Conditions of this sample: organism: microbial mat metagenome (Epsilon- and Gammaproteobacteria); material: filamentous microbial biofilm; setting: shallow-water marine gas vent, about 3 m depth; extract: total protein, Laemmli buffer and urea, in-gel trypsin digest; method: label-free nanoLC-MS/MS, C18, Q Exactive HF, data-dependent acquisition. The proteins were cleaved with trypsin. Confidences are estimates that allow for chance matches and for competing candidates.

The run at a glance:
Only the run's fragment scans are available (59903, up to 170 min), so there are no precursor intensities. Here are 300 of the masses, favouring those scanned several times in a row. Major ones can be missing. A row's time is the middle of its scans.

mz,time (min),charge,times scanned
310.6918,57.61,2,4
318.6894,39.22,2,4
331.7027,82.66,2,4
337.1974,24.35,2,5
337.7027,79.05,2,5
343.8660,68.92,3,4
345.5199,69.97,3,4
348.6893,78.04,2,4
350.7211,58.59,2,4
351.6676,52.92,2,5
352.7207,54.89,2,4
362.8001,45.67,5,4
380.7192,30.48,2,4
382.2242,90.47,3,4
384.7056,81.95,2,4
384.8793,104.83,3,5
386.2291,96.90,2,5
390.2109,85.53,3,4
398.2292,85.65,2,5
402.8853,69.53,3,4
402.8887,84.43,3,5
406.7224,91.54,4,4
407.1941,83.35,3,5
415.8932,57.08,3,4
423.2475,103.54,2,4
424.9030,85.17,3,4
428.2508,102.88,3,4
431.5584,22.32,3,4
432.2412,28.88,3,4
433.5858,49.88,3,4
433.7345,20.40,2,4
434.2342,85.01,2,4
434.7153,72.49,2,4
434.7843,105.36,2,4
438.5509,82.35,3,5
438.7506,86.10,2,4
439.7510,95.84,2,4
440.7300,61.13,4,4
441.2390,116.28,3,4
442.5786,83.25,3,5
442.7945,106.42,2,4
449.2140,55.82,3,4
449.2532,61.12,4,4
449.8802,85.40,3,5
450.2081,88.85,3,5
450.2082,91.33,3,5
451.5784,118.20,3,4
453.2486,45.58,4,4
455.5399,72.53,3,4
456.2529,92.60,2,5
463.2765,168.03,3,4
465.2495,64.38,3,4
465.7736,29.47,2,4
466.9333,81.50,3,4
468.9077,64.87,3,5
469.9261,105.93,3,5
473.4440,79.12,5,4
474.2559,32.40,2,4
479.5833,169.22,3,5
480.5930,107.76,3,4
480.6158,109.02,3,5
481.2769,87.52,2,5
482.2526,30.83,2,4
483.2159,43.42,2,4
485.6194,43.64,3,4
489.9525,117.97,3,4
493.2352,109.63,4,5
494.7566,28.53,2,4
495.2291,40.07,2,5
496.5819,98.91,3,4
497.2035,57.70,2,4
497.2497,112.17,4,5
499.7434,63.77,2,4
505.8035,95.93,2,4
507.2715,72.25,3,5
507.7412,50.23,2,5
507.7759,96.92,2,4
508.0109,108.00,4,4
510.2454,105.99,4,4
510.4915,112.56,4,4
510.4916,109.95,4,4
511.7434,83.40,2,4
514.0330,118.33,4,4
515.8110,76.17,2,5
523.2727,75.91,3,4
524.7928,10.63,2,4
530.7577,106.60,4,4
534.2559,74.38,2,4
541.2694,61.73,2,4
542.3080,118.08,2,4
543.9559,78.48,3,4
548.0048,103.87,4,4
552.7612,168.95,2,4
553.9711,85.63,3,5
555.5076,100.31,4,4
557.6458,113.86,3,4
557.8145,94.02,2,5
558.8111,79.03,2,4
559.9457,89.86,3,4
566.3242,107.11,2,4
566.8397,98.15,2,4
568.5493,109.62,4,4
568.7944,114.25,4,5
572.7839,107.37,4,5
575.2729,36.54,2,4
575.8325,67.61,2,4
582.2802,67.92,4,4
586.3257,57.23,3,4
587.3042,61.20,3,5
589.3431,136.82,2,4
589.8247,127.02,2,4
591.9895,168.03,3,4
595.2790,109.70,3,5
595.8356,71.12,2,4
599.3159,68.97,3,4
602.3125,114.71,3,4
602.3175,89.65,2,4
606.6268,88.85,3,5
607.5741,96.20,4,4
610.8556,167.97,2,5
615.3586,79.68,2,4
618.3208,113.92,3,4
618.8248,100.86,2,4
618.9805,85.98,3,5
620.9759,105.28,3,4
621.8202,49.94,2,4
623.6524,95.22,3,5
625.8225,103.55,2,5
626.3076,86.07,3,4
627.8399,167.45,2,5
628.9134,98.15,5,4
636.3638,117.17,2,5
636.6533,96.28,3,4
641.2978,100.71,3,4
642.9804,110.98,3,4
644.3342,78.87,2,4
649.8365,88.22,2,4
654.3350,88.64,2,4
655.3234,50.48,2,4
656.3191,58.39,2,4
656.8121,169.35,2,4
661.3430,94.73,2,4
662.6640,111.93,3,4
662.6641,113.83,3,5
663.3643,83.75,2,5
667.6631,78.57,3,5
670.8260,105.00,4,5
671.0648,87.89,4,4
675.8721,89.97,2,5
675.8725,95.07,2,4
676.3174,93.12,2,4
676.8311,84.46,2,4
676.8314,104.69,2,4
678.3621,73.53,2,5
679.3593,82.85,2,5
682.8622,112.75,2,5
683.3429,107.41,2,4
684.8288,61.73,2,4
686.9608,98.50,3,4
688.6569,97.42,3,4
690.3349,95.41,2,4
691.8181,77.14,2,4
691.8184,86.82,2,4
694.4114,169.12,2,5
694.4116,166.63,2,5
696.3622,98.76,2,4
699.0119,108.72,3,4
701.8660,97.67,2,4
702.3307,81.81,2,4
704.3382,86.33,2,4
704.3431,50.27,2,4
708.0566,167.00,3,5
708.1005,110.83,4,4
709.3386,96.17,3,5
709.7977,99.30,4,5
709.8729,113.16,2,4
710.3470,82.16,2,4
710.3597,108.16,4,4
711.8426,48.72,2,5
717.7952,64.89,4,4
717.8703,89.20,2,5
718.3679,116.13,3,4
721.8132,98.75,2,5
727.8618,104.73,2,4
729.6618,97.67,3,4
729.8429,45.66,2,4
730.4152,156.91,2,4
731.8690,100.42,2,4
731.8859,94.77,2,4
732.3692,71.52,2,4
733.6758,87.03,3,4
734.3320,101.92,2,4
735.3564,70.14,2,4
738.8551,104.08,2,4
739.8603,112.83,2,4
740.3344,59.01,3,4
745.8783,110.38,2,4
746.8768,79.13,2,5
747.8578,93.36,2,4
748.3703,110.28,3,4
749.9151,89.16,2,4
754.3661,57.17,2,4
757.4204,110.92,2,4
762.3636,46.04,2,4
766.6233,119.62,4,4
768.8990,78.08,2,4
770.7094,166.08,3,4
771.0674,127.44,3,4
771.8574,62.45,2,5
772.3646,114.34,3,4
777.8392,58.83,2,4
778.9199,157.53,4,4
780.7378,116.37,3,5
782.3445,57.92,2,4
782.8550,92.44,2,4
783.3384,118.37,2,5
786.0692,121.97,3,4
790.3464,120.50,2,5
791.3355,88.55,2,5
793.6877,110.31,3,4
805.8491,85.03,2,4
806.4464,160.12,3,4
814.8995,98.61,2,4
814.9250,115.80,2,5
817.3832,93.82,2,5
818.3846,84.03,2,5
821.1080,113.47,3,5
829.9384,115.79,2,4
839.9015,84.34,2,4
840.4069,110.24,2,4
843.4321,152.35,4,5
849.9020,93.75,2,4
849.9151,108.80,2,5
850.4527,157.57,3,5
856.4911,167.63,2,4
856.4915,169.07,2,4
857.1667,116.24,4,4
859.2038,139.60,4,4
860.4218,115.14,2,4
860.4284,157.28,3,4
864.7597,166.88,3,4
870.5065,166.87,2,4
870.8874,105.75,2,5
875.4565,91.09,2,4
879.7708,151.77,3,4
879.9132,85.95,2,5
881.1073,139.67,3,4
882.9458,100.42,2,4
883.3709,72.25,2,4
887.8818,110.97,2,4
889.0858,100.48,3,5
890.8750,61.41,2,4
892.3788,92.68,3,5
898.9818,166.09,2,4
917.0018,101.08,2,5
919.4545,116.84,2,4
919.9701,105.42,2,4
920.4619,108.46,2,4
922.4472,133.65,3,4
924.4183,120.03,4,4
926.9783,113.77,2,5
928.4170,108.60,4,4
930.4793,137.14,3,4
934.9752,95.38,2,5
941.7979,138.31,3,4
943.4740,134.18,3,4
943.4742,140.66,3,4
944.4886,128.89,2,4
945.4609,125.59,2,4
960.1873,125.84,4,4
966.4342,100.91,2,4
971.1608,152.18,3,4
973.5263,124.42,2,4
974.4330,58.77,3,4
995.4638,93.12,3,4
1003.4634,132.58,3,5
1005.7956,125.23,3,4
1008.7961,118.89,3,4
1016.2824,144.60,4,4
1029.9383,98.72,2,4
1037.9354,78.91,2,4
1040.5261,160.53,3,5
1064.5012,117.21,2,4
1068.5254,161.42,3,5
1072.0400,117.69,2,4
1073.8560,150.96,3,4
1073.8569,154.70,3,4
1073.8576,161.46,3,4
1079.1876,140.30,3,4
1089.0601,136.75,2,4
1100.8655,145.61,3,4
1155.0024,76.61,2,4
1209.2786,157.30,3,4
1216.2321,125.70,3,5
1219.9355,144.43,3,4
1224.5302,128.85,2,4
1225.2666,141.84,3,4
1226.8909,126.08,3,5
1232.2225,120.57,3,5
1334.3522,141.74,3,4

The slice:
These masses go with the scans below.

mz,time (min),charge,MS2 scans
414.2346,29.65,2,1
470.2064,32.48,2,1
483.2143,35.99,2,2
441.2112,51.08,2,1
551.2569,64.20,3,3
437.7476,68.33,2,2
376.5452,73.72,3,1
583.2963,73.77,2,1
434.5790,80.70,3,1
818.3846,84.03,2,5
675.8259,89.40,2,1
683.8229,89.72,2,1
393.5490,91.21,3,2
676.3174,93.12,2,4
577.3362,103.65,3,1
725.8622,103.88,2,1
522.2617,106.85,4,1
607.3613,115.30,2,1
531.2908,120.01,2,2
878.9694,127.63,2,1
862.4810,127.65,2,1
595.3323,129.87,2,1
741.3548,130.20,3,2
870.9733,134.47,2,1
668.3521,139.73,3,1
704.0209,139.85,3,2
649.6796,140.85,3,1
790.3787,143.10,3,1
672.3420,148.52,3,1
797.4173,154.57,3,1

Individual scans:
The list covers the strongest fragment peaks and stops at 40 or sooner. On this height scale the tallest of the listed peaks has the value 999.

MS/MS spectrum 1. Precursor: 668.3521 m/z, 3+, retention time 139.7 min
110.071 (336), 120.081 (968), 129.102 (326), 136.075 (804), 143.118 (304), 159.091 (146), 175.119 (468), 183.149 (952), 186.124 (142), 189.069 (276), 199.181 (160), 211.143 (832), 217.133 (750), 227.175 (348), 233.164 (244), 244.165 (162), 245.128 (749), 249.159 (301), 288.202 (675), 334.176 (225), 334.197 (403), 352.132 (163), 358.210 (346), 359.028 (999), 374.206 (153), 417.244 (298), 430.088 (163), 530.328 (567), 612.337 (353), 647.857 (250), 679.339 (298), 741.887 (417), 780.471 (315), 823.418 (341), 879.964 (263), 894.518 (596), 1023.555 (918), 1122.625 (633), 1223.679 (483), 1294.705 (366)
Assignments: y1+ = 175.119; y2+ = 288.202; y3+ = 417.244; y4+ = 530.328; y5++ = 334.197; y6+ = 780.471; y7+ = 894.518; y9+ = 1122.625; y10+ = 1223.679; y10++ = 612.337; y11+ = 1294.705; y11++ = 647.857; y13++ = 741.887; y14++ = 823.418; y15++ = 879.964; b2+ = 245.128; b3+ = 358.210; a2+ = 217.133; internal PL-CO = 183.149; internal GM = 189.069; internal PL = 211.143; internal LYG = 334.176; internal YGM = 352.132; internal PLY = 374.206; imm(H) = 110.071; imm(F) = 120.081; imm(Y) = 136.075
Candidate: FPLYGMATIDNIHLELR
Confidence in the match: very high

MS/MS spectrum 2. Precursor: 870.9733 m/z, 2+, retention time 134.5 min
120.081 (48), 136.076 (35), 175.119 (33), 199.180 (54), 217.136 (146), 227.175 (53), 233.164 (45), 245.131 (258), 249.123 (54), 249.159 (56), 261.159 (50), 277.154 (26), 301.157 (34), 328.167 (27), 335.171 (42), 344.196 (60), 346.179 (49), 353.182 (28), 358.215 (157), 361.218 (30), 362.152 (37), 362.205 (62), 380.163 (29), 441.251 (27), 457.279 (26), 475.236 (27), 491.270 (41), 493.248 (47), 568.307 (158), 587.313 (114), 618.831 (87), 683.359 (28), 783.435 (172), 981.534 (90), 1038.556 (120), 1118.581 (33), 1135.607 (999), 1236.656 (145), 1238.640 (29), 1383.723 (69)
Assignments: y1+ = 175.119; y3+ = 361.218; y5+ = 587.313; y7+ = 783.435; y9+ = 981.534; y9++ = 491.270; y10+ = 1038.556; y11+ = 1135.607; y11++ = 568.307; y12+ = 1236.656; y12++ = 618.831; y13+ = 1383.723; b2+ = 245.131; b3+ = 358.215; y11-NH3+ = 1118.581; y13-H2O++ = 683.359; a2+ = 217.136; internal LL-CO = 199.180; internal LL = 227.175; internal LF-CO = 233.164; internal FT = 249.123; internal LF = 261.159; internal LFT-H2O = 344.196; internal TPGP = 353.182; internal LFT = 362.205; imm(F) = 120.081
Candidate: MLLFTPGPTPVPESVR
Confidence in the match: very high

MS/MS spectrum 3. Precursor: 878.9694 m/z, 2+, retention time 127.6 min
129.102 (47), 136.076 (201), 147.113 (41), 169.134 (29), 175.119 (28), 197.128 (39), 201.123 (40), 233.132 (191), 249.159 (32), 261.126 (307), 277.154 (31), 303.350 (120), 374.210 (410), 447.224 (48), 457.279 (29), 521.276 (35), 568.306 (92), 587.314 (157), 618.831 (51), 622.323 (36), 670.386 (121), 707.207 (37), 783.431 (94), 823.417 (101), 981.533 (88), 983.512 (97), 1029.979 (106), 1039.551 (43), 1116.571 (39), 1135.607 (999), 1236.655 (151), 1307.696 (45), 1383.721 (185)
Compared with scan 2, the neutral mass is about 15.99 Da heavier. Shared peaks include scan 2's y5+, y7+, y9+, y11+, y11++, y12+, y12++ and y13+. Moved by the same mass: that scan's b2+ to 261.126, b3+ to 374.210.
Assignments: y1+ = 175.119; y5+ = 587.314; y7+ = 783.431; y9+ = 981.533; y11+ = 1135.607; y11++ = 568.306; y12+ = 1236.655; y12++ = 618.831; y13+ = 1383.721; b2+ = 261.126; b3+ = 374.210; b4+ = 521.276; b5+ = 622.323; b2-CH4SO+ = 197.128; b4-CH4SO+ = 457.279; a2+ = 233.132
Candidate: M(+15.99)LLFTPGPTPVPESVR
Confidence in the match: very high

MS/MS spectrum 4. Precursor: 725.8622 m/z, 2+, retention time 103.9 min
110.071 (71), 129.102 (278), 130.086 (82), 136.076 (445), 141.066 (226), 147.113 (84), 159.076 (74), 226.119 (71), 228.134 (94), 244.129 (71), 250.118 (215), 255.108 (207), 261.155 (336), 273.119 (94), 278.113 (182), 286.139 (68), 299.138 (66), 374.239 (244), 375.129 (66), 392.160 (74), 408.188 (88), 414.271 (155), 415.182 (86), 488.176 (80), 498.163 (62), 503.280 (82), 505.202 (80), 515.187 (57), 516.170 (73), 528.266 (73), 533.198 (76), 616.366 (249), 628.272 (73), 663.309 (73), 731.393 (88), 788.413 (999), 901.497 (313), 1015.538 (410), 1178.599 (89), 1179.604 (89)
Assignments: y1+ = 147.113; y2+ = 261.155; y3+ = 374.239; y4+ = 503.280; y5+ = 616.366; y6+ = 731.393; y7+ = 788.413; y8+ = 901.497; y9+ = 1015.538; y10+ = 1178.599; b2+ = 159.076; b3+ = 273.119; b6+ = 663.309; y1-H2O+ = 129.102; y1-NH3+ = 130.086; y2-NH3+ = 244.129; b2-H2O+ = 141.066; b3-H2O+ = 255.108; b5-NH3+ = 533.198; internal NL = 228.134; internal NY-CO = 250.118; internal NY = 278.113; internal LGD = 286.139; internal GDLQ(+0.98) = 415.182; imm(Y) = 136.076; y10+ M+1 = 1179.604
Candidate: GTNYNLGDLQ(+0.98)LNK
Confidence in the match: very high

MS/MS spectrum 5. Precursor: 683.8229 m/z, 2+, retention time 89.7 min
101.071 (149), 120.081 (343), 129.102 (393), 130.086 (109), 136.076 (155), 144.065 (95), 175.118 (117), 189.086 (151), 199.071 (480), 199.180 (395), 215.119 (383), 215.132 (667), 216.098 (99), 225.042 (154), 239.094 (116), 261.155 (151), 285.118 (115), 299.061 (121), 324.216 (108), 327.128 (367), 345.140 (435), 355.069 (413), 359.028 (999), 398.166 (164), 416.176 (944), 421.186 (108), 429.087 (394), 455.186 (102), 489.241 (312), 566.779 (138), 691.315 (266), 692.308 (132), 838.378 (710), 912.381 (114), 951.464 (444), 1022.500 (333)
Assignments: y2+ = 261.155; y4+ = 489.241; y5+ = 691.315; y6+ = 838.378; y7+ = 951.464; y8+ = 1022.500; b3+ = 345.140; b4+ = 416.176; y1-H2O+ = 129.102; y1-NH3+ = 130.086; b2-H2O+ = 199.071; b3-H2O+ = 327.128; b4-H2O+ = 398.166; a2+ = 189.086; imm(Q) = 101.071; imm(F) = 120.081
Candidate: DTQAIFW(+15.99)NNNK
Confidence in the match: high

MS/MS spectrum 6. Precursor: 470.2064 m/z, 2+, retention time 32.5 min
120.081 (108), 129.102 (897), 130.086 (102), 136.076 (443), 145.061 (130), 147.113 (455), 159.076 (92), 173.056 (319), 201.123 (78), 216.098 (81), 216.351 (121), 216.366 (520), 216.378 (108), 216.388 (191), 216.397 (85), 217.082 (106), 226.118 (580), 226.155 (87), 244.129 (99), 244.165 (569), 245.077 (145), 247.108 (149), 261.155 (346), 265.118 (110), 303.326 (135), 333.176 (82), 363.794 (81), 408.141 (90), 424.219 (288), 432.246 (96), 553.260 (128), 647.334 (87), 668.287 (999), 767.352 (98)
Assignments: y1+ = 147.113; y2+ = 261.155; y3+ = 424.219; y4+ = 553.260; y5+ = 668.287; y6+ = 767.352; b2+ = 173.056; y1-H2O+ = 129.102; y1-NH3+ = 130.086; a2+ = 145.061; a3+ = 244.129; internal DE-CO = 217.082; internal DE = 245.077; internal DEY = 408.141; imm(Y) = 136.076
Candidate: DGVDEYNK
Confidence in the match: very high

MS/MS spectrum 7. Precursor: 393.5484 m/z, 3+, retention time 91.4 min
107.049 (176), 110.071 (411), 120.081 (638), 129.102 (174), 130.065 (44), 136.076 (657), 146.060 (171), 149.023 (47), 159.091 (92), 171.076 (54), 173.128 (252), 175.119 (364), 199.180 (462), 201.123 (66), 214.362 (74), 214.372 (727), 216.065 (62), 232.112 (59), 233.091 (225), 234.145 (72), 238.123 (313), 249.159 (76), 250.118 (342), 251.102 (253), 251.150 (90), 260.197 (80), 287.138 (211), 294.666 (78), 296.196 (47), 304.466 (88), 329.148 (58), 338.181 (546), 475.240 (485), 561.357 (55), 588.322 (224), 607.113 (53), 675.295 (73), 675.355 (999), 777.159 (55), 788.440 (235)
Assignments: y1+ = 175.119; y2+ = 338.181; y3+ = 475.240; y3++ = 238.123; y4+ = 588.322; y4++ = 294.666; y5+ = 675.355; y6+ = 788.440; a2+ = 250.118; internal IS-CO = 173.128; internal IS = 201.123; internal IH = 251.150; imm(H) = 110.071; imm(Y) = 136.076
Candidate: NYLISIHYR
Confidence in the match: very high

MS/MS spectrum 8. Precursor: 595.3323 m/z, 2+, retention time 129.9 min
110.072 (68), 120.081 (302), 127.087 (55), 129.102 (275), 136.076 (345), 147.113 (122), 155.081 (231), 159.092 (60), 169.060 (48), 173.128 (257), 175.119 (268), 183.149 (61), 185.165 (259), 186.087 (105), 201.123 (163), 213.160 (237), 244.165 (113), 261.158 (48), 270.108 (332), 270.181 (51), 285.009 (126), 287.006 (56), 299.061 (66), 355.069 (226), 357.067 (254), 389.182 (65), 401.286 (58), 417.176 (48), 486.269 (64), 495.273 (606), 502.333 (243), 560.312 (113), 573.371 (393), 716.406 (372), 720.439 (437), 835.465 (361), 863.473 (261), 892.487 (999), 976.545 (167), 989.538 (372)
Assignments: y1+ = 175.119; y3+ = 401.286; y4+ = 502.333; y5+ = 573.371; y6+ = 720.439; y7+ = 835.465; y8+ = 892.487; y9+ = 989.538; y9++ = 495.273; b2+ = 201.123; y9-H2O++ = 486.269; a2+ = 173.128; a3+ = 270.181; internal PG-CO = 127.087; internal PG = 155.081; internal PGD = 270.108; internal PGDF = 417.176; imm(F) = 120.081
Candidate: LSPGDFATIIR
Confidence in the match: very high

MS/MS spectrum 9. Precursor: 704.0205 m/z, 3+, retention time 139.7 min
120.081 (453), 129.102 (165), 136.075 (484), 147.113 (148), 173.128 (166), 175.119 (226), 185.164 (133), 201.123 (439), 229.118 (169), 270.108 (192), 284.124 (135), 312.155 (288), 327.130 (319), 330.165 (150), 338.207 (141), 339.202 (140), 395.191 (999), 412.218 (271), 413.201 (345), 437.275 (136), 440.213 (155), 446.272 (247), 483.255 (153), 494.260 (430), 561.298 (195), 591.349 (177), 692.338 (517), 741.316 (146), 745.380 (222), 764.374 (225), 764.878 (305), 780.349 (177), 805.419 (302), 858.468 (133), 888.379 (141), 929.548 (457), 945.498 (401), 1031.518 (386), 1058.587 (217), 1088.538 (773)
Assignments: y1+ = 175.119; y6+ = 745.380; y7+ = 858.468; y8+ = 945.498; y9+ = 1058.587; b8+ = 741.316; b9+ = 888.379; internal GDP = 270.108; internal GDPG = 327.130; imm(F) = 120.081; imm(Y) = 136.075
Candidate: QGDPGASQFYLSLDDNLLR selected as M+1
Confidence in the match: high

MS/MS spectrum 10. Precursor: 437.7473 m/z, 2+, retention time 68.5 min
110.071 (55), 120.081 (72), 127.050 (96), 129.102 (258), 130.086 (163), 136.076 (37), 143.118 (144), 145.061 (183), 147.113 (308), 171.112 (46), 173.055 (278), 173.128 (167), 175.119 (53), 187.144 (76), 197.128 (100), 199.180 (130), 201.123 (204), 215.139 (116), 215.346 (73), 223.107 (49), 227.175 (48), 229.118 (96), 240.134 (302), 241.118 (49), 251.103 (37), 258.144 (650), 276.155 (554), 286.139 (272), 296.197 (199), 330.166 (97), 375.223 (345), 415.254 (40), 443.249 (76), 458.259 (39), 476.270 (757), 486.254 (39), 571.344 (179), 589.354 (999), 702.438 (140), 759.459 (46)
Assignments: y1+ = 147.113; y2+ = 276.155; y3+ = 375.223; y4+ = 476.270; y5+ = 589.354; y6+ = 702.438; y7+ = 759.459; b2+ = 173.055; b3+ = 286.139; y1-H2O+ = 129.102; y1-NH3+ = 130.086; y4-H2O+ = 458.259; y5-H2O+ = 571.344; a2+ = 145.061; a3+ = 258.144; internal GL-CO = 143.118; internal GL = 171.112; internal TV-CO = 173.128; internal LT-CO = 187.144; internal LT-H2O = 197.128; internal LL-CO = 199.180; internal TV = 201.123; internal LT = 215.139; internal LL = 227.175; internal VE = 229.118; internal TVE = 330.166; internal LTVE = 443.249
Candidate: DGLLTVEK
Confidence in the match: very high

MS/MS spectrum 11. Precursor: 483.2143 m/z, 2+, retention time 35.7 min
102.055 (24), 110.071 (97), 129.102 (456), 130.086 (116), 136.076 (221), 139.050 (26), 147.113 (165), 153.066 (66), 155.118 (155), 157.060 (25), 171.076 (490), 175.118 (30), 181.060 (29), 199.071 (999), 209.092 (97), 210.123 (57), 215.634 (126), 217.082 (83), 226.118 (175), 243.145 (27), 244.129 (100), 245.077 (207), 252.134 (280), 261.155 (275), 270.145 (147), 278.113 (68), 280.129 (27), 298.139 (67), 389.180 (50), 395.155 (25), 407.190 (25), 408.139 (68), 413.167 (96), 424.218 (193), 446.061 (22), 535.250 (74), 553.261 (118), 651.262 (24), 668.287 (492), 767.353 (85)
Compared with scan 6, this peptide measures about 26.02 Da heavier. The peaks in common include that scan's y1+, y2+, y3+, y4+, y5+ and y6+. Shifted by that mass: scan 6's b2+ to 199.071.
Assignments: y1+ = 147.113; y2+ = 261.155; y3+ = 424.218; y4+ = 553.261; y5+ = 668.287; y6+ = 767.353; b2+ = 199.071; b3+ = 298.139; b4+ = 413.167; y1-H2O+ = 129.102; y1-NH3+ = 130.086; y2-H2O+ = 243.145; y2-NH3+ = 244.129; y3-NH3+ = 407.190; y4-H2O+ = 535.250; y5-NH3+ = 651.262; b2-H2O+ = 181.060; b3-H2O+ = 280.129; b4-H2O+ = 395.155; a2+ = 171.076; a3+ = 270.145; internal DE-CO = 217.082; internal DE = 245.077; internal YN = 278.113; internal DEY = 408.139; imm(E) = 102.055; imm(Y) = 136.076
Candidate: (+26.02)-DGVDEYNK
Confidence in the match: high

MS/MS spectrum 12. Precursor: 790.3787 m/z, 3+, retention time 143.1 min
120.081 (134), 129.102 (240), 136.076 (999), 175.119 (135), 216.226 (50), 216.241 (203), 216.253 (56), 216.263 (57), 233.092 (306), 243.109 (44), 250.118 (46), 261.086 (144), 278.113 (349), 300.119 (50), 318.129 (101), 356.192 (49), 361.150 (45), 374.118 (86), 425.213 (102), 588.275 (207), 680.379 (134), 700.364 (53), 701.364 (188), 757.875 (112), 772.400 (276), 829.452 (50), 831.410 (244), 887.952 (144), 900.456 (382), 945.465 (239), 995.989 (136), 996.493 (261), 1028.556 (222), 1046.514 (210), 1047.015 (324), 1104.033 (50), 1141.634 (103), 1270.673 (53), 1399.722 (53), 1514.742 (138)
Assignments: y4+ = 588.275; y5+ = 701.364; y6+ = 772.400; y7+ = 900.456; y8+ = 1028.556; y9+ = 1141.634; y10+ = 1270.673; y11+ = 1399.722; y11++ = 700.364; y12+ = 1514.742; y12++ = 757.875; y13++ = 831.410; y14++ = 887.952; y15++ = 945.465; y16++ = 995.989; y17++ = 1046.514; b2+ = 278.113; y1-H2O+ = 129.102; b2-NH3+ = 261.086; b3-H2O+ = 361.150; a2+ = 250.118; internal TTD-H2O = 300.119; internal TTD = 318.129; imm(F) = 120.081; imm(Y) = 136.076; y16++ M+1 = 996.493; y17++ M+1 = 1047.015
Candidate: YNTTDIFDEELKQALYS(+27.99)YK
Confidence in the match: high

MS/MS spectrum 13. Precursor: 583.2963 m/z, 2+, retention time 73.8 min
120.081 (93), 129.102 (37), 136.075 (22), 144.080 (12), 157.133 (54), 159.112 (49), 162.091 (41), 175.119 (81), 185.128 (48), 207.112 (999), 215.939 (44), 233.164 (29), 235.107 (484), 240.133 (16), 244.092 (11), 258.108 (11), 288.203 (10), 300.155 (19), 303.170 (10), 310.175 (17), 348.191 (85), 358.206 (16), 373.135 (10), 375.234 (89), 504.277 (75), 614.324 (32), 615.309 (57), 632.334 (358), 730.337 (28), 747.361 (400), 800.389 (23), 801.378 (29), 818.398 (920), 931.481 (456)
Assignments: y1+ = 175.119; y2+ = 288.203; y3+ = 375.234; y4+ = 504.277; y5+ = 632.334; y6+ = 747.361; y7+ = 818.398; y8+ = 931.481; b2+ = 235.107; b3+ = 348.191; y3-NH3+ = 358.206; y5-H2O+ = 614.324; y5-NH3+ = 615.309; y6-NH3+ = 730.337; y7-H2O+ = 800.389; y7-NH3+ = 801.378; a2+ = 207.112; internal IA-CO = 157.133; internal IA = 185.128; internal DQ = 244.092; internal QE = 258.108; internal IAD = 300.155; internal DQE = 373.135; imm(F) = 120.081
Candidate: SFIADQESLR
Confidence in the match: very high

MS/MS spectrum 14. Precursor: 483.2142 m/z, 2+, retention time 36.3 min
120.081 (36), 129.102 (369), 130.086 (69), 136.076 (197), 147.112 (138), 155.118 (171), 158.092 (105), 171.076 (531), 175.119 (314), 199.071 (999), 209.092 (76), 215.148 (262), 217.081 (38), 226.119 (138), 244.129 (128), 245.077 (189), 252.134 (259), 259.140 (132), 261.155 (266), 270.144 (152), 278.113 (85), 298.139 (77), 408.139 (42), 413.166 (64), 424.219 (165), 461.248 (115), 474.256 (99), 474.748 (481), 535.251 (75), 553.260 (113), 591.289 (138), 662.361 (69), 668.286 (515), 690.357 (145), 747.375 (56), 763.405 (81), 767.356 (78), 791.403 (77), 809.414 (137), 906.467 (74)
Same precursor as scan 11. Shared peaks include scan 11's b3+, b4+, y1+, y2+, y3+, y4+, y5+ and y6+.
Assignments: y1+ = 147.112; y2+ = 261.155; y3+ = 424.219; y4+ = 553.260; y5+ = 668.286; y6+ = 767.356; b2+ = 199.071; b3+ = 298.139; b4+ = 413.166; y1-H2O+ = 129.102; y1-NH3+ = 130.086; y2-NH3+ = 244.129; y4-H2O+ = 535.251; a2+ = 171.076; a3+ = 270.144; internal DE-CO = 217.081; internal DE = 245.077; internal YN = 278.113; internal DEY = 408.139; imm(Y) = 136.076
Candidate: (+26.02)-DGVDEYNK
Confidence in the match: high

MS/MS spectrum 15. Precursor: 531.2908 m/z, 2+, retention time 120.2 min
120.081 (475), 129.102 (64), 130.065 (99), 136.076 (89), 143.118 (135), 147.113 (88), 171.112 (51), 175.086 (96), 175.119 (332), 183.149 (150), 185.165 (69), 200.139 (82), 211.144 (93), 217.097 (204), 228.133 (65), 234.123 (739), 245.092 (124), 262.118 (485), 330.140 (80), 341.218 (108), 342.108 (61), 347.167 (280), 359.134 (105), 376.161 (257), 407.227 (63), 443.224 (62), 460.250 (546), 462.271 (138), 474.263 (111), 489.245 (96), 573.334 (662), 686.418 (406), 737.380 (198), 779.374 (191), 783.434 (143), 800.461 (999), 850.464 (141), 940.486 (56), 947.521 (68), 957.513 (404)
Assignments: y1+ = 175.119; y3+ = 347.167; y4+ = 460.250; y5+ = 573.334; y6+ = 686.418; y7+ = 800.461; y8+ = 947.521; y8++ = 474.263; b2+ = 262.118; b3+ = 376.161; b4+ = 489.245; y3-NH3+ = 330.140; y4-NH3+ = 443.224; y7-NH3+ = 783.434; b2-NH3+ = 245.092; b3-NH3+ = 359.134; a2+ = 234.123; internal IG-CO = 143.118; internal IG = 171.112; internal NL-CO = 200.139; internal NL = 228.133; internal NLL = 341.218; imm(F) = 120.081
Candidate: NFNLLIGDR
Confidence in the match: very high

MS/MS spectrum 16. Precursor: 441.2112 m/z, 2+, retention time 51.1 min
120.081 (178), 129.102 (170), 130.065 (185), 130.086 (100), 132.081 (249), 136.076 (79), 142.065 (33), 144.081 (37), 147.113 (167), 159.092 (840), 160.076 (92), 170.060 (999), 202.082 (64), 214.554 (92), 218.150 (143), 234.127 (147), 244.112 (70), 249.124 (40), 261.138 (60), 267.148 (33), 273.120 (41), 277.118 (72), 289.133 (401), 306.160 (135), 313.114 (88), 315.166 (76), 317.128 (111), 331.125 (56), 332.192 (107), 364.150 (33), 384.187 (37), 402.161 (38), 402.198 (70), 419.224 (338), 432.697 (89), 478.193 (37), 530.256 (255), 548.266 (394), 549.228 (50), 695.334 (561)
Assignments: y1+ = 147.113; y2+ = 218.150; y3+ = 332.192; y4+ = 419.224; y5+ = 548.266; y6+ = 695.334; y1-H2O+ = 129.102; y1-NH3+ = 130.086; y3-NH3+ = 315.166; y4-NH3+ = 402.198; y5-H2O+ = 530.256; a2+ = 306.160; p-NH3++ = 432.697; internal SN = 202.082; internal FE-CO = 249.124; internal SNA = 273.120; internal FE = 277.118; internal ESN-H2O = 313.114; internal ESN = 331.125; internal FES = 364.150; internal ESNA = 402.161; internal FESN = 478.193; imm(F) = 120.081; imm(W) = 159.092
Candidate: WFESNAK
Confidence in the match: very high

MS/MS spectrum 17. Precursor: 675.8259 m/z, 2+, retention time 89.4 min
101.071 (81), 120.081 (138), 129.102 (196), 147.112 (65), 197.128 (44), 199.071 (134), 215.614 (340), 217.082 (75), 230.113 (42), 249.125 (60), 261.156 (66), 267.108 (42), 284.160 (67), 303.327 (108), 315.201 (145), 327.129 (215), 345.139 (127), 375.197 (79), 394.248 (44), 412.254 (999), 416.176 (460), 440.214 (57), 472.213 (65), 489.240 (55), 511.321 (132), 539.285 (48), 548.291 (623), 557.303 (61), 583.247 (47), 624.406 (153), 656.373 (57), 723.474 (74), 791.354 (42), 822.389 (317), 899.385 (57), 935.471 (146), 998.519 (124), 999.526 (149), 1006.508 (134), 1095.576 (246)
Compared with scan 5, the neutral mass is about 15.99 Da lighter. The peaks in common include that scan's b3+, b4+, y2+ and y4+. Shifted by that mass: that scan's y6+ to 822.389, y7+ to 935.471, y8+ to 1006.508.
Assignments: y1+ = 147.112; y2+ = 261.156; y3+ = 375.197; y4+ = 489.240; y6+ = 822.389; y7+ = 935.471; y8+ = 1006.508; b2+ = 217.082; b3+ = 345.139; b4+ = 416.176; y1-H2O+ = 129.102; y4-NH3+ = 472.213; b2-H2O+ = 199.071; b3-H2O+ = 327.129; imm(Q) = 101.071; imm(F) = 120.081
Candidate: DTQAIFWNNNK
Confidence in the match: very high

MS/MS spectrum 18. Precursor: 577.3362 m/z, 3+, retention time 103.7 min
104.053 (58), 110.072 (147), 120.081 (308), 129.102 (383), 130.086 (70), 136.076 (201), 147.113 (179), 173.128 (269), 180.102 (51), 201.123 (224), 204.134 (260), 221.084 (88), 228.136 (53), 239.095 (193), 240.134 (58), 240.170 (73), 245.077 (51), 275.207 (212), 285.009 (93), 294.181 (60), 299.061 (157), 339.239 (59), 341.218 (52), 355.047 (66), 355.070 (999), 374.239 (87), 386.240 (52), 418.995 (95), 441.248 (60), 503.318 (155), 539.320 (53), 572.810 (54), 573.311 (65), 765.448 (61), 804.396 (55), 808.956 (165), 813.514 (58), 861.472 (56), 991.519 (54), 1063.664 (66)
Assignments: y1+ = 147.113; y2+ = 204.134; y4+ = 374.239; y8+ = 813.514; y10+ = 1063.664; y14++ = 765.448; y15++ = 808.956; b2+ = 201.123; b7+ = 804.396; b10++ = 572.810; y1-H2O+ = 129.102; y1-NH3+ = 130.086; a2+ = 173.128; internal AVG = 228.136; internal IVQ = 341.218; imm(H) = 110.072; b10++ M+1 = 573.311
Candidate: ISISEHHIVQIVAVGK
Confidence in the match: very high

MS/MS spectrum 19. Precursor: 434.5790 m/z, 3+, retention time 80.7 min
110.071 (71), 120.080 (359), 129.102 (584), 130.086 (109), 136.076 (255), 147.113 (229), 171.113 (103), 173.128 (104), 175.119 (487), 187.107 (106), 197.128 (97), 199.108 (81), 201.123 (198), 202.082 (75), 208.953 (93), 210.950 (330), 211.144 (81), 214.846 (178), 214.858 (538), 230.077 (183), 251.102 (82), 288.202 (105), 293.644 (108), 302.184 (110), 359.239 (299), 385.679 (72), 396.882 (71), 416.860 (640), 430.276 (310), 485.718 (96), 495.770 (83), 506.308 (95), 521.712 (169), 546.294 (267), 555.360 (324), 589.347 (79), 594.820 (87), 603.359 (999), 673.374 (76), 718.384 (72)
Assignments: y1+ = 175.119; y2+ = 288.202; y3+ = 359.239; y4+ = 506.308; y5+ = 603.359; y5++ = 302.184; y6+ = 718.384; y9++ = 495.770; y10++ = 546.294; y11++ = 594.820; y11+++ = 396.882; b2+ = 211.144; imm(F) = 120.080
Candidate: IPTGSKDPFALR
Confidence in the match: very high

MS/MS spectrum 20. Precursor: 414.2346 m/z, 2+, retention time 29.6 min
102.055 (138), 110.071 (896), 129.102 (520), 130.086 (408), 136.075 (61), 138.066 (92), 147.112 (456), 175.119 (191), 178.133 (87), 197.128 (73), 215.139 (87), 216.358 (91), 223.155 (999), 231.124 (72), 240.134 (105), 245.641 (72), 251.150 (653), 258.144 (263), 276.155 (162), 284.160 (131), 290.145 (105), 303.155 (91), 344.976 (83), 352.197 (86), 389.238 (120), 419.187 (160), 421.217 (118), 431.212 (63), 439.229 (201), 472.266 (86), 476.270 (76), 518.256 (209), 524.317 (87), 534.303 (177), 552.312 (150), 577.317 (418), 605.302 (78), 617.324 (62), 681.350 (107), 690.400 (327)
Assignments: y1+ = 147.112; y2+ = 276.155; y3+ = 389.238; y4+ = 476.270; y5+ = 577.317; y6+ = 690.400; b2+ = 251.150; b3+ = 352.197; b4+ = 439.229; b5+ = 552.312; b6+ = 681.350; y1-H2O+ = 129.102; y1-NH3+ = 130.086; y2-H2O+ = 258.144; b4-H2O+ = 421.217; b5-H2O+ = 534.303; a2+ = 223.155; a5+ = 524.317; internal IT-H2O = 197.128; internal IT = 215.139; internal TSIE = 431.212; imm(E) = 102.055; imm(H) = 110.071
Candidate: HITSIEK
Confidence in the match: moderate

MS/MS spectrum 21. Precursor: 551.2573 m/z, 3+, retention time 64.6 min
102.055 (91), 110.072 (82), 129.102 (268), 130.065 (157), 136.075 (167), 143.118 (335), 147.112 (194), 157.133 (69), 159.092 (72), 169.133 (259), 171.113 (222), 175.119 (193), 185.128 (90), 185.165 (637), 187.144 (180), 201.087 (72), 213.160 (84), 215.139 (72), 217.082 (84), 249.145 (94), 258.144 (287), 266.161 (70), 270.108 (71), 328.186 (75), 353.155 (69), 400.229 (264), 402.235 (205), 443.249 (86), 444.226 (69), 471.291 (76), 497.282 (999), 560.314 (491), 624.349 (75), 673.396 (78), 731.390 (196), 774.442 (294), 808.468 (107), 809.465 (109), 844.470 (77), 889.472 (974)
Assignments: y1+ = 175.119; y4+ = 400.229; y5+ = 497.282; y5++ = 249.145; b2+ = 171.113; b4+ = 444.226; a2+ = 143.118; imm(E) = 102.055; imm(Y) = 136.075
Candidate: VALC(+57.02)YGQM(+15.99)SEPPGAR
Confidence in the match: high

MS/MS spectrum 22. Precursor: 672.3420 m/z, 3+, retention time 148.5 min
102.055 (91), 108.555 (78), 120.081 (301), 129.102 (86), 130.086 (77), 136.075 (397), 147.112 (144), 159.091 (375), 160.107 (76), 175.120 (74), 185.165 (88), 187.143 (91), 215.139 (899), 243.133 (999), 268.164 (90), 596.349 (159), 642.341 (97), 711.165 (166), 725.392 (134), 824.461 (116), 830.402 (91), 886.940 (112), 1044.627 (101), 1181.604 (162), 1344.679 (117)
Assignments: y1+ = 147.112; y5+ = 596.349; y6+ = 725.392; y7+ = 824.461; y10+ = 1181.604; y11+ = 1344.679; y13++ = 830.402; y14++ = 886.940; b2+ = 243.133; y1-H2O+ = 129.102; y1-NH3+ = 130.086; a2+ = 215.139; imm(E) = 102.055; imm(Y) = 136.075; imm(W) = 159.091
Candidate: LEIEWYEDLVEHIAQK
Confidence in the match: very high

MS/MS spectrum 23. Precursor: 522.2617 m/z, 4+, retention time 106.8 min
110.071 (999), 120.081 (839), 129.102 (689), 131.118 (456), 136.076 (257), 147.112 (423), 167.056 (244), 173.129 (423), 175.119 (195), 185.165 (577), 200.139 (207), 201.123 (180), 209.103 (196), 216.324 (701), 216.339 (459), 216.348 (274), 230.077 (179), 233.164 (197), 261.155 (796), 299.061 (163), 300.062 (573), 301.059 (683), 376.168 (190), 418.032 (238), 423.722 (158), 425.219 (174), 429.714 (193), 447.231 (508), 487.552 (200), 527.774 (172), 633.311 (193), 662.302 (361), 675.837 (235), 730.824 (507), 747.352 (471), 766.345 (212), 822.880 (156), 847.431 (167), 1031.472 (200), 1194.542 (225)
Assignments: y1+ = 175.119; y4+ = 447.231; y5+ = 633.311; y6+ = 747.352; y8+ = 1031.472; y9+ = 1194.542; y10++ = 662.302; y11++ = 730.824; y11+++ = 487.552; y12++ = 766.345; y13++ = 822.880; imm(H) = 110.071; imm(F) = 120.081; imm(Y) = 136.076
Candidate: IQSIIAHEYFHNWTGNR
Confidence in the match: very high

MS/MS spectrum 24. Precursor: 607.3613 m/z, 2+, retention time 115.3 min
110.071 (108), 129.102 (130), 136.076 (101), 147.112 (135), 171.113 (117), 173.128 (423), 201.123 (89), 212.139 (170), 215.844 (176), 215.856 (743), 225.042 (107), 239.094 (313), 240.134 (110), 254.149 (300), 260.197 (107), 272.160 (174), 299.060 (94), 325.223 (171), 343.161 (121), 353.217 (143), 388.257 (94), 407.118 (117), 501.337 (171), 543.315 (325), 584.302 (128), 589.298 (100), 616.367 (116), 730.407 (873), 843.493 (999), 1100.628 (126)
Assignments: y1+ = 147.112; y2+ = 260.197; y3+ = 388.257; y4+ = 501.337; y5+ = 616.367; y6+ = 730.407; y7+ = 843.493; y10+ = 1100.628; b2+ = 171.113; b3+ = 272.160; y1-H2O+ = 129.102; b3-H2O+ = 254.149; b4-H2O+ = 353.217; internal TV-CO = 173.128; internal TV = 201.123; internal IND = 343.161
Candidate: LGTVINDLQLK
Confidence in the match: very high

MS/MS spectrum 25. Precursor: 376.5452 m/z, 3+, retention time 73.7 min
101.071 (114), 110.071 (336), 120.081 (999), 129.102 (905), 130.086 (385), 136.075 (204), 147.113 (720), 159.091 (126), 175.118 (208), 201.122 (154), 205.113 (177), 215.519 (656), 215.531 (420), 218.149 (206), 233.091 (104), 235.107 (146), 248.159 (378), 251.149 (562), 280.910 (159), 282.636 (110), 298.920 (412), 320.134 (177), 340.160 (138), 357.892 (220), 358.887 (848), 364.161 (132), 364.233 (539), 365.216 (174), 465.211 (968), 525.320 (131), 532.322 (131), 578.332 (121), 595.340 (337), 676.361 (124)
Assignments: -
Candidate: no reliable match

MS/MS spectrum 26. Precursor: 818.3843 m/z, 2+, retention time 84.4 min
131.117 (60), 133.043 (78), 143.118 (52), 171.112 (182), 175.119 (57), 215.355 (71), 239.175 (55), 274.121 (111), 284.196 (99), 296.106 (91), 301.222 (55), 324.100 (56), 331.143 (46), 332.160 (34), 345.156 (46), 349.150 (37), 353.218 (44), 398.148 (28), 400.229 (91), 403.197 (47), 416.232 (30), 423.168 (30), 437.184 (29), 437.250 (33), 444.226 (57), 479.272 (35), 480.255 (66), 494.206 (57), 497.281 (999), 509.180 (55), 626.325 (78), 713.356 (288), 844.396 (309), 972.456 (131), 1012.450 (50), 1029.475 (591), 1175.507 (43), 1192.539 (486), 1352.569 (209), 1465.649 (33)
Against scan 21, this peptide measures about 16.00 Da lighter. The peaks in common include scan 21's b2+, b4+, y1+, y4+ and y5+.
Assignments: y1+ = 175.119; y4+ = 400.229; y5+ = 497.281; y6+ = 626.325; y7+ = 713.356; y8+ = 844.396; y9+ = 972.456; y10+ = 1029.475; y11+ = 1192.539; y12+ = 1352.569; y13+ = 1465.649; b2+ = 171.112; b3+ = 284.196; b4+ = 444.226; y5-NH3+ = 480.255; y10-NH3+ = 1012.450; y11-NH3+ = 1175.507; a2+ = 143.118; a4+ = 416.232; internal LC(+57.02) = 274.121; internal C(+57.02)Y-CO = 296.106; internal C(+57.02)Y = 324.100; internal ALC(+57.02) = 345.156; internal YGQ = 349.150; internal LC(+57.02)Y = 437.184; internal LC(+57.02)YG = 494.206; internal C(+57.02)YGQ = 509.180; imm(C(cam)) = 133.043
Candidate: VALC(+57.02)YGQMSEPPGAR
Confidence in the match: very high

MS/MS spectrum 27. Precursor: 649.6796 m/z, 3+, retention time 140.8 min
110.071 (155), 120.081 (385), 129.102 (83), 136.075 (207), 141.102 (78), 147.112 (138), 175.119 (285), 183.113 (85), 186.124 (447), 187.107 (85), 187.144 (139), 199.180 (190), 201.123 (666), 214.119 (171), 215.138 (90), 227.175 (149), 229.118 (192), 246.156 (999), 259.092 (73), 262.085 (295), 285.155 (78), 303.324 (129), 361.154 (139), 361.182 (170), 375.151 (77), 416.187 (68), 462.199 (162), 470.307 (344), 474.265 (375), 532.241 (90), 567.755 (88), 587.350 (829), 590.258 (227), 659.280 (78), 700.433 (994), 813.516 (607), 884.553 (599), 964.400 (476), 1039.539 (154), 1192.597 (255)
Assignments: y1+ = 175.119; y2+ = 246.156; y3+ = 361.182; y4+ = 474.265; y5+ = 587.350; y6+ = 700.433; y7+ = 813.516; y8+ = 884.553; b2+ = 262.085; b3+ = 361.154; b4+ = 462.199; b6+ = 590.258; b10+ = 964.400; b7-H2O+ = 659.280; internal VT-H2O = 183.113; internal II-CO = 199.180; internal VT = 201.123; internal II = 227.175; internal ID = 229.118; internal STAD = 375.151
Candidate: NM(+15.99)VTGASTADVAIILIDAR
Confidence in the match: very high

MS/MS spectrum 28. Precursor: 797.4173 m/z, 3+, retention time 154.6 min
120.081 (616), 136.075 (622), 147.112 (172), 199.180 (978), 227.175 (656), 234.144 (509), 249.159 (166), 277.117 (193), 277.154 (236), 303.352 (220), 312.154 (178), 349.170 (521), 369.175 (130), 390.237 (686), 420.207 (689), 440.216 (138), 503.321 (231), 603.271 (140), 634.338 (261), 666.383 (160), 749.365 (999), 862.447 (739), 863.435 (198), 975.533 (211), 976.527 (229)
Assignments: y1+ = 147.112; y2+ = 234.144; y3+ = 349.170; y4+ = 420.207; y6+ = 634.338; y7+ = 749.365; y8+ = 862.447; y9+ = 975.533; b2+ = 227.175; b3+ = 390.237; b4+ = 503.321; b5+ = 666.383; a2+ = 199.180; internal LY-CO = 249.159; internal FE = 277.117; internal LY = 277.154; internal YLY = 440.216; imm(F) = 120.081; imm(Y) = 136.075
Candidate: ILYLYPSTTSFELIDTIADSK
Confidence in the match: very high

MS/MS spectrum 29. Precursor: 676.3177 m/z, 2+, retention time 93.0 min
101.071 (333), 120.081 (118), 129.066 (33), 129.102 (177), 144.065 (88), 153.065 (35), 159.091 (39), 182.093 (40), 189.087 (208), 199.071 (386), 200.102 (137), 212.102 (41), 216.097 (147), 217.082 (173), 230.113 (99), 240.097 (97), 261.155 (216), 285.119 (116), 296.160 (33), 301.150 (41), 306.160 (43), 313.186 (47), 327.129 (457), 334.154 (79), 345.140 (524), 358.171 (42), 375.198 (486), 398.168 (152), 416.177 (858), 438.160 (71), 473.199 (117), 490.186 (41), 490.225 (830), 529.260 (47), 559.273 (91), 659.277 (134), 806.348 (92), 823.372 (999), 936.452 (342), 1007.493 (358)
Relative to scan 17, the neutral mass is about 0.98 Da heavier. The peaks in common include scan 17's b2+, b3+, b4+, y2+ and y3+. Moved by the same mass: that scan's y4+ to 490.225, y6+ to 823.372, y7+ to 936.452, y8+ to 1007.493.
Assignments: y2+ = 261.155; y3+ = 375.198; y4+ = 490.225; y6+ = 823.372; y7+ = 936.452; y8+ = 1007.493; b2+ = 217.082; b3+ = 345.140; b4+ = 416.177; b5+ = 529.260; y1-H2O+ = 129.102; y3-NH3+ = 358.171; y4-NH3+ = 473.199; y5-NH3+ = 659.277; y6-NH3+ = 806.348; b2-H2O+ = 199.071; b3-H2O+ = 327.129; b4-H2O+ = 398.168; a2+ = 189.087; internal QA = 200.102; internal TQ-H2O = 212.102; internal TQ = 230.113; internal TQA = 301.150; internal FW-CO = 306.160; internal QAI = 313.186; internal FW = 334.154; imm(Q) = 101.071; imm(F) = 120.081; imm(W) = 159.091
Candidate: DTQAIFWN(+0.98)NNK
Confidence in the match: high
Runners-up: DTQAIFWNN(+0.98)NK - very low
Positional isomers that this scan does not fully resolve.

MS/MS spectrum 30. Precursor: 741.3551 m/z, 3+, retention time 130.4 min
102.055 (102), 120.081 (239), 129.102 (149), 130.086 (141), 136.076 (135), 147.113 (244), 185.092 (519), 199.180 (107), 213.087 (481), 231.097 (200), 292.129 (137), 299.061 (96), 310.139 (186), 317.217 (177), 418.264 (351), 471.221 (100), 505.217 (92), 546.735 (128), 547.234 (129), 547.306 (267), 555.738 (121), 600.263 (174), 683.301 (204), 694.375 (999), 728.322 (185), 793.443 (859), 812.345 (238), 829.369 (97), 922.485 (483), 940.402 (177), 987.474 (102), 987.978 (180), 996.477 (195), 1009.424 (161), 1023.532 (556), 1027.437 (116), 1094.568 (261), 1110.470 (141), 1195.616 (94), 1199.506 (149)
Assignments: y1+ = 147.113; y3+ = 317.217; y4+ = 418.264; y5+ = 547.306; y6+ = 694.375; y7+ = 793.443; y8+ = 922.485; y9+ = 1023.532; b2+ = 213.087; b3+ = 310.139; b11++ = 600.263; y1-H2O+ = 129.102; y1-NH3+ = 130.086; y18-H2O++ = 996.477; b3-H2O+ = 292.129; b15-H2O++ = 829.369; a2+ = 185.092; internal TE = 231.097; imm(E) = 102.055; imm(F) = 120.081
Candidate: DPPAFEDQ(-17.03)STKTEVFETGIK
Confidence in the match: very low

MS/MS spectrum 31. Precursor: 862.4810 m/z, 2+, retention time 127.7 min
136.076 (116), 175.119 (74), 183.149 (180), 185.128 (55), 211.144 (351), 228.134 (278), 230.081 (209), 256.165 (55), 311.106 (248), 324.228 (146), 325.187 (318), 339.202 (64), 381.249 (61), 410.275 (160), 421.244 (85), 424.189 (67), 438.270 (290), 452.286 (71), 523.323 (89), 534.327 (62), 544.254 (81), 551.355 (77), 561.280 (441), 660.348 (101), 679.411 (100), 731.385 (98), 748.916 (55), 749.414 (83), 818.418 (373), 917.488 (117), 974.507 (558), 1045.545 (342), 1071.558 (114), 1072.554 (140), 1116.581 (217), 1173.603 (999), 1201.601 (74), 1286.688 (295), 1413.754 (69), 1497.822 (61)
Assignments: y1+ = 175.119; y5+ = 561.280; y6+ = 660.348; y7+ = 731.385; y8+ = 818.418; y9+ = 917.488; y10+ = 974.507; y11+ = 1045.545; y12+ = 1116.581; y13+ = 1173.603; y14+ = 1286.688; y16++ = 748.916; b2+ = 228.134; b3+ = 325.187; b4+ = 438.270; b5+ = 551.355; b7+ = 679.411; y5-NH3+ = 544.254; b4-NH3+ = 421.244; b5-NH3+ = 534.327; a4+ = 410.275; internal PL-CO = 183.149; internal PL = 211.144; internal PLI = 324.228; internal PLIG = 381.249; internal PLIGA = 452.286; internal PLIGAA = 523.323; y16++ M+1 = 749.414
Candidate: INPLIGAAGVSAVPM(+15.99)AAR
Confidence in the match: moderate
Runners-up: INPLIGAAGVSAVPMSAR - very low
Another sequence also explains some of the peaks.

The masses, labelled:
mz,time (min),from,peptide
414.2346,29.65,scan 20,HITSIEK (uncertain)
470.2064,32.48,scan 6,DGVDEYNK
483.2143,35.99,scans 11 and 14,(+26.02)-DGVDEYNK
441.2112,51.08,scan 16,WFESNAK
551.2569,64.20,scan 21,VALC(+57.02)YGQM(+15.99)SEPPGAR
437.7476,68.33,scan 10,DGLLTVEK
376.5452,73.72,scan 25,no label
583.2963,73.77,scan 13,SFIADQESLR
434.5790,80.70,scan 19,IPTGSKDPFALR
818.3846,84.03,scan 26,VALC(+57.02)YGQMSEPPGAR
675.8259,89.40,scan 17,DTQAIFWNNNK
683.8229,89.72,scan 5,DTQAIFW(+15.99)NNNK
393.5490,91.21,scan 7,NYLISIHYR
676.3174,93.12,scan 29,DTQAIFWN(+0.98)NNK (site uncertain)
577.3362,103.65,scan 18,ISISEHHIVQIVAVGK
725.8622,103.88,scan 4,GTNYNLGDLQ(+0.98)LNK
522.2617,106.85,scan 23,IQSIIAHEYFHNWTGNR
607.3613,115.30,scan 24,LGTVINDLQLK
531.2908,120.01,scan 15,NFNLLIGDR
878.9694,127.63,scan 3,M(+15.99)LLFTPGPTPVPESVR
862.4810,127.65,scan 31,INPLIGAAGVSAVPM(+15.99)AAR (uncertain)
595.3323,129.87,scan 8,LSPGDFATIIR
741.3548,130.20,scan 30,DPPAFEDQ(-17.03)STKTEVFETGIK (only a guess)
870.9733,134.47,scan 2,MLLFTPGPTPVPESVR
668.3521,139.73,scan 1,FPLYGMATIDNIHLELR
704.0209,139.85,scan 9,QGDPGASQFYLSLDDNLLR selected as M+1
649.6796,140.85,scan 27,NM(+15.99)VTGASTADVAIILIDAR
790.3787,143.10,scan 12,YNTTDIFDEELKQALYS(+27.99)YK
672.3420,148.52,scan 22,LEIEWYEDLVEHIAQK
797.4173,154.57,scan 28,ILYLYPSTTSFELIDTIADSK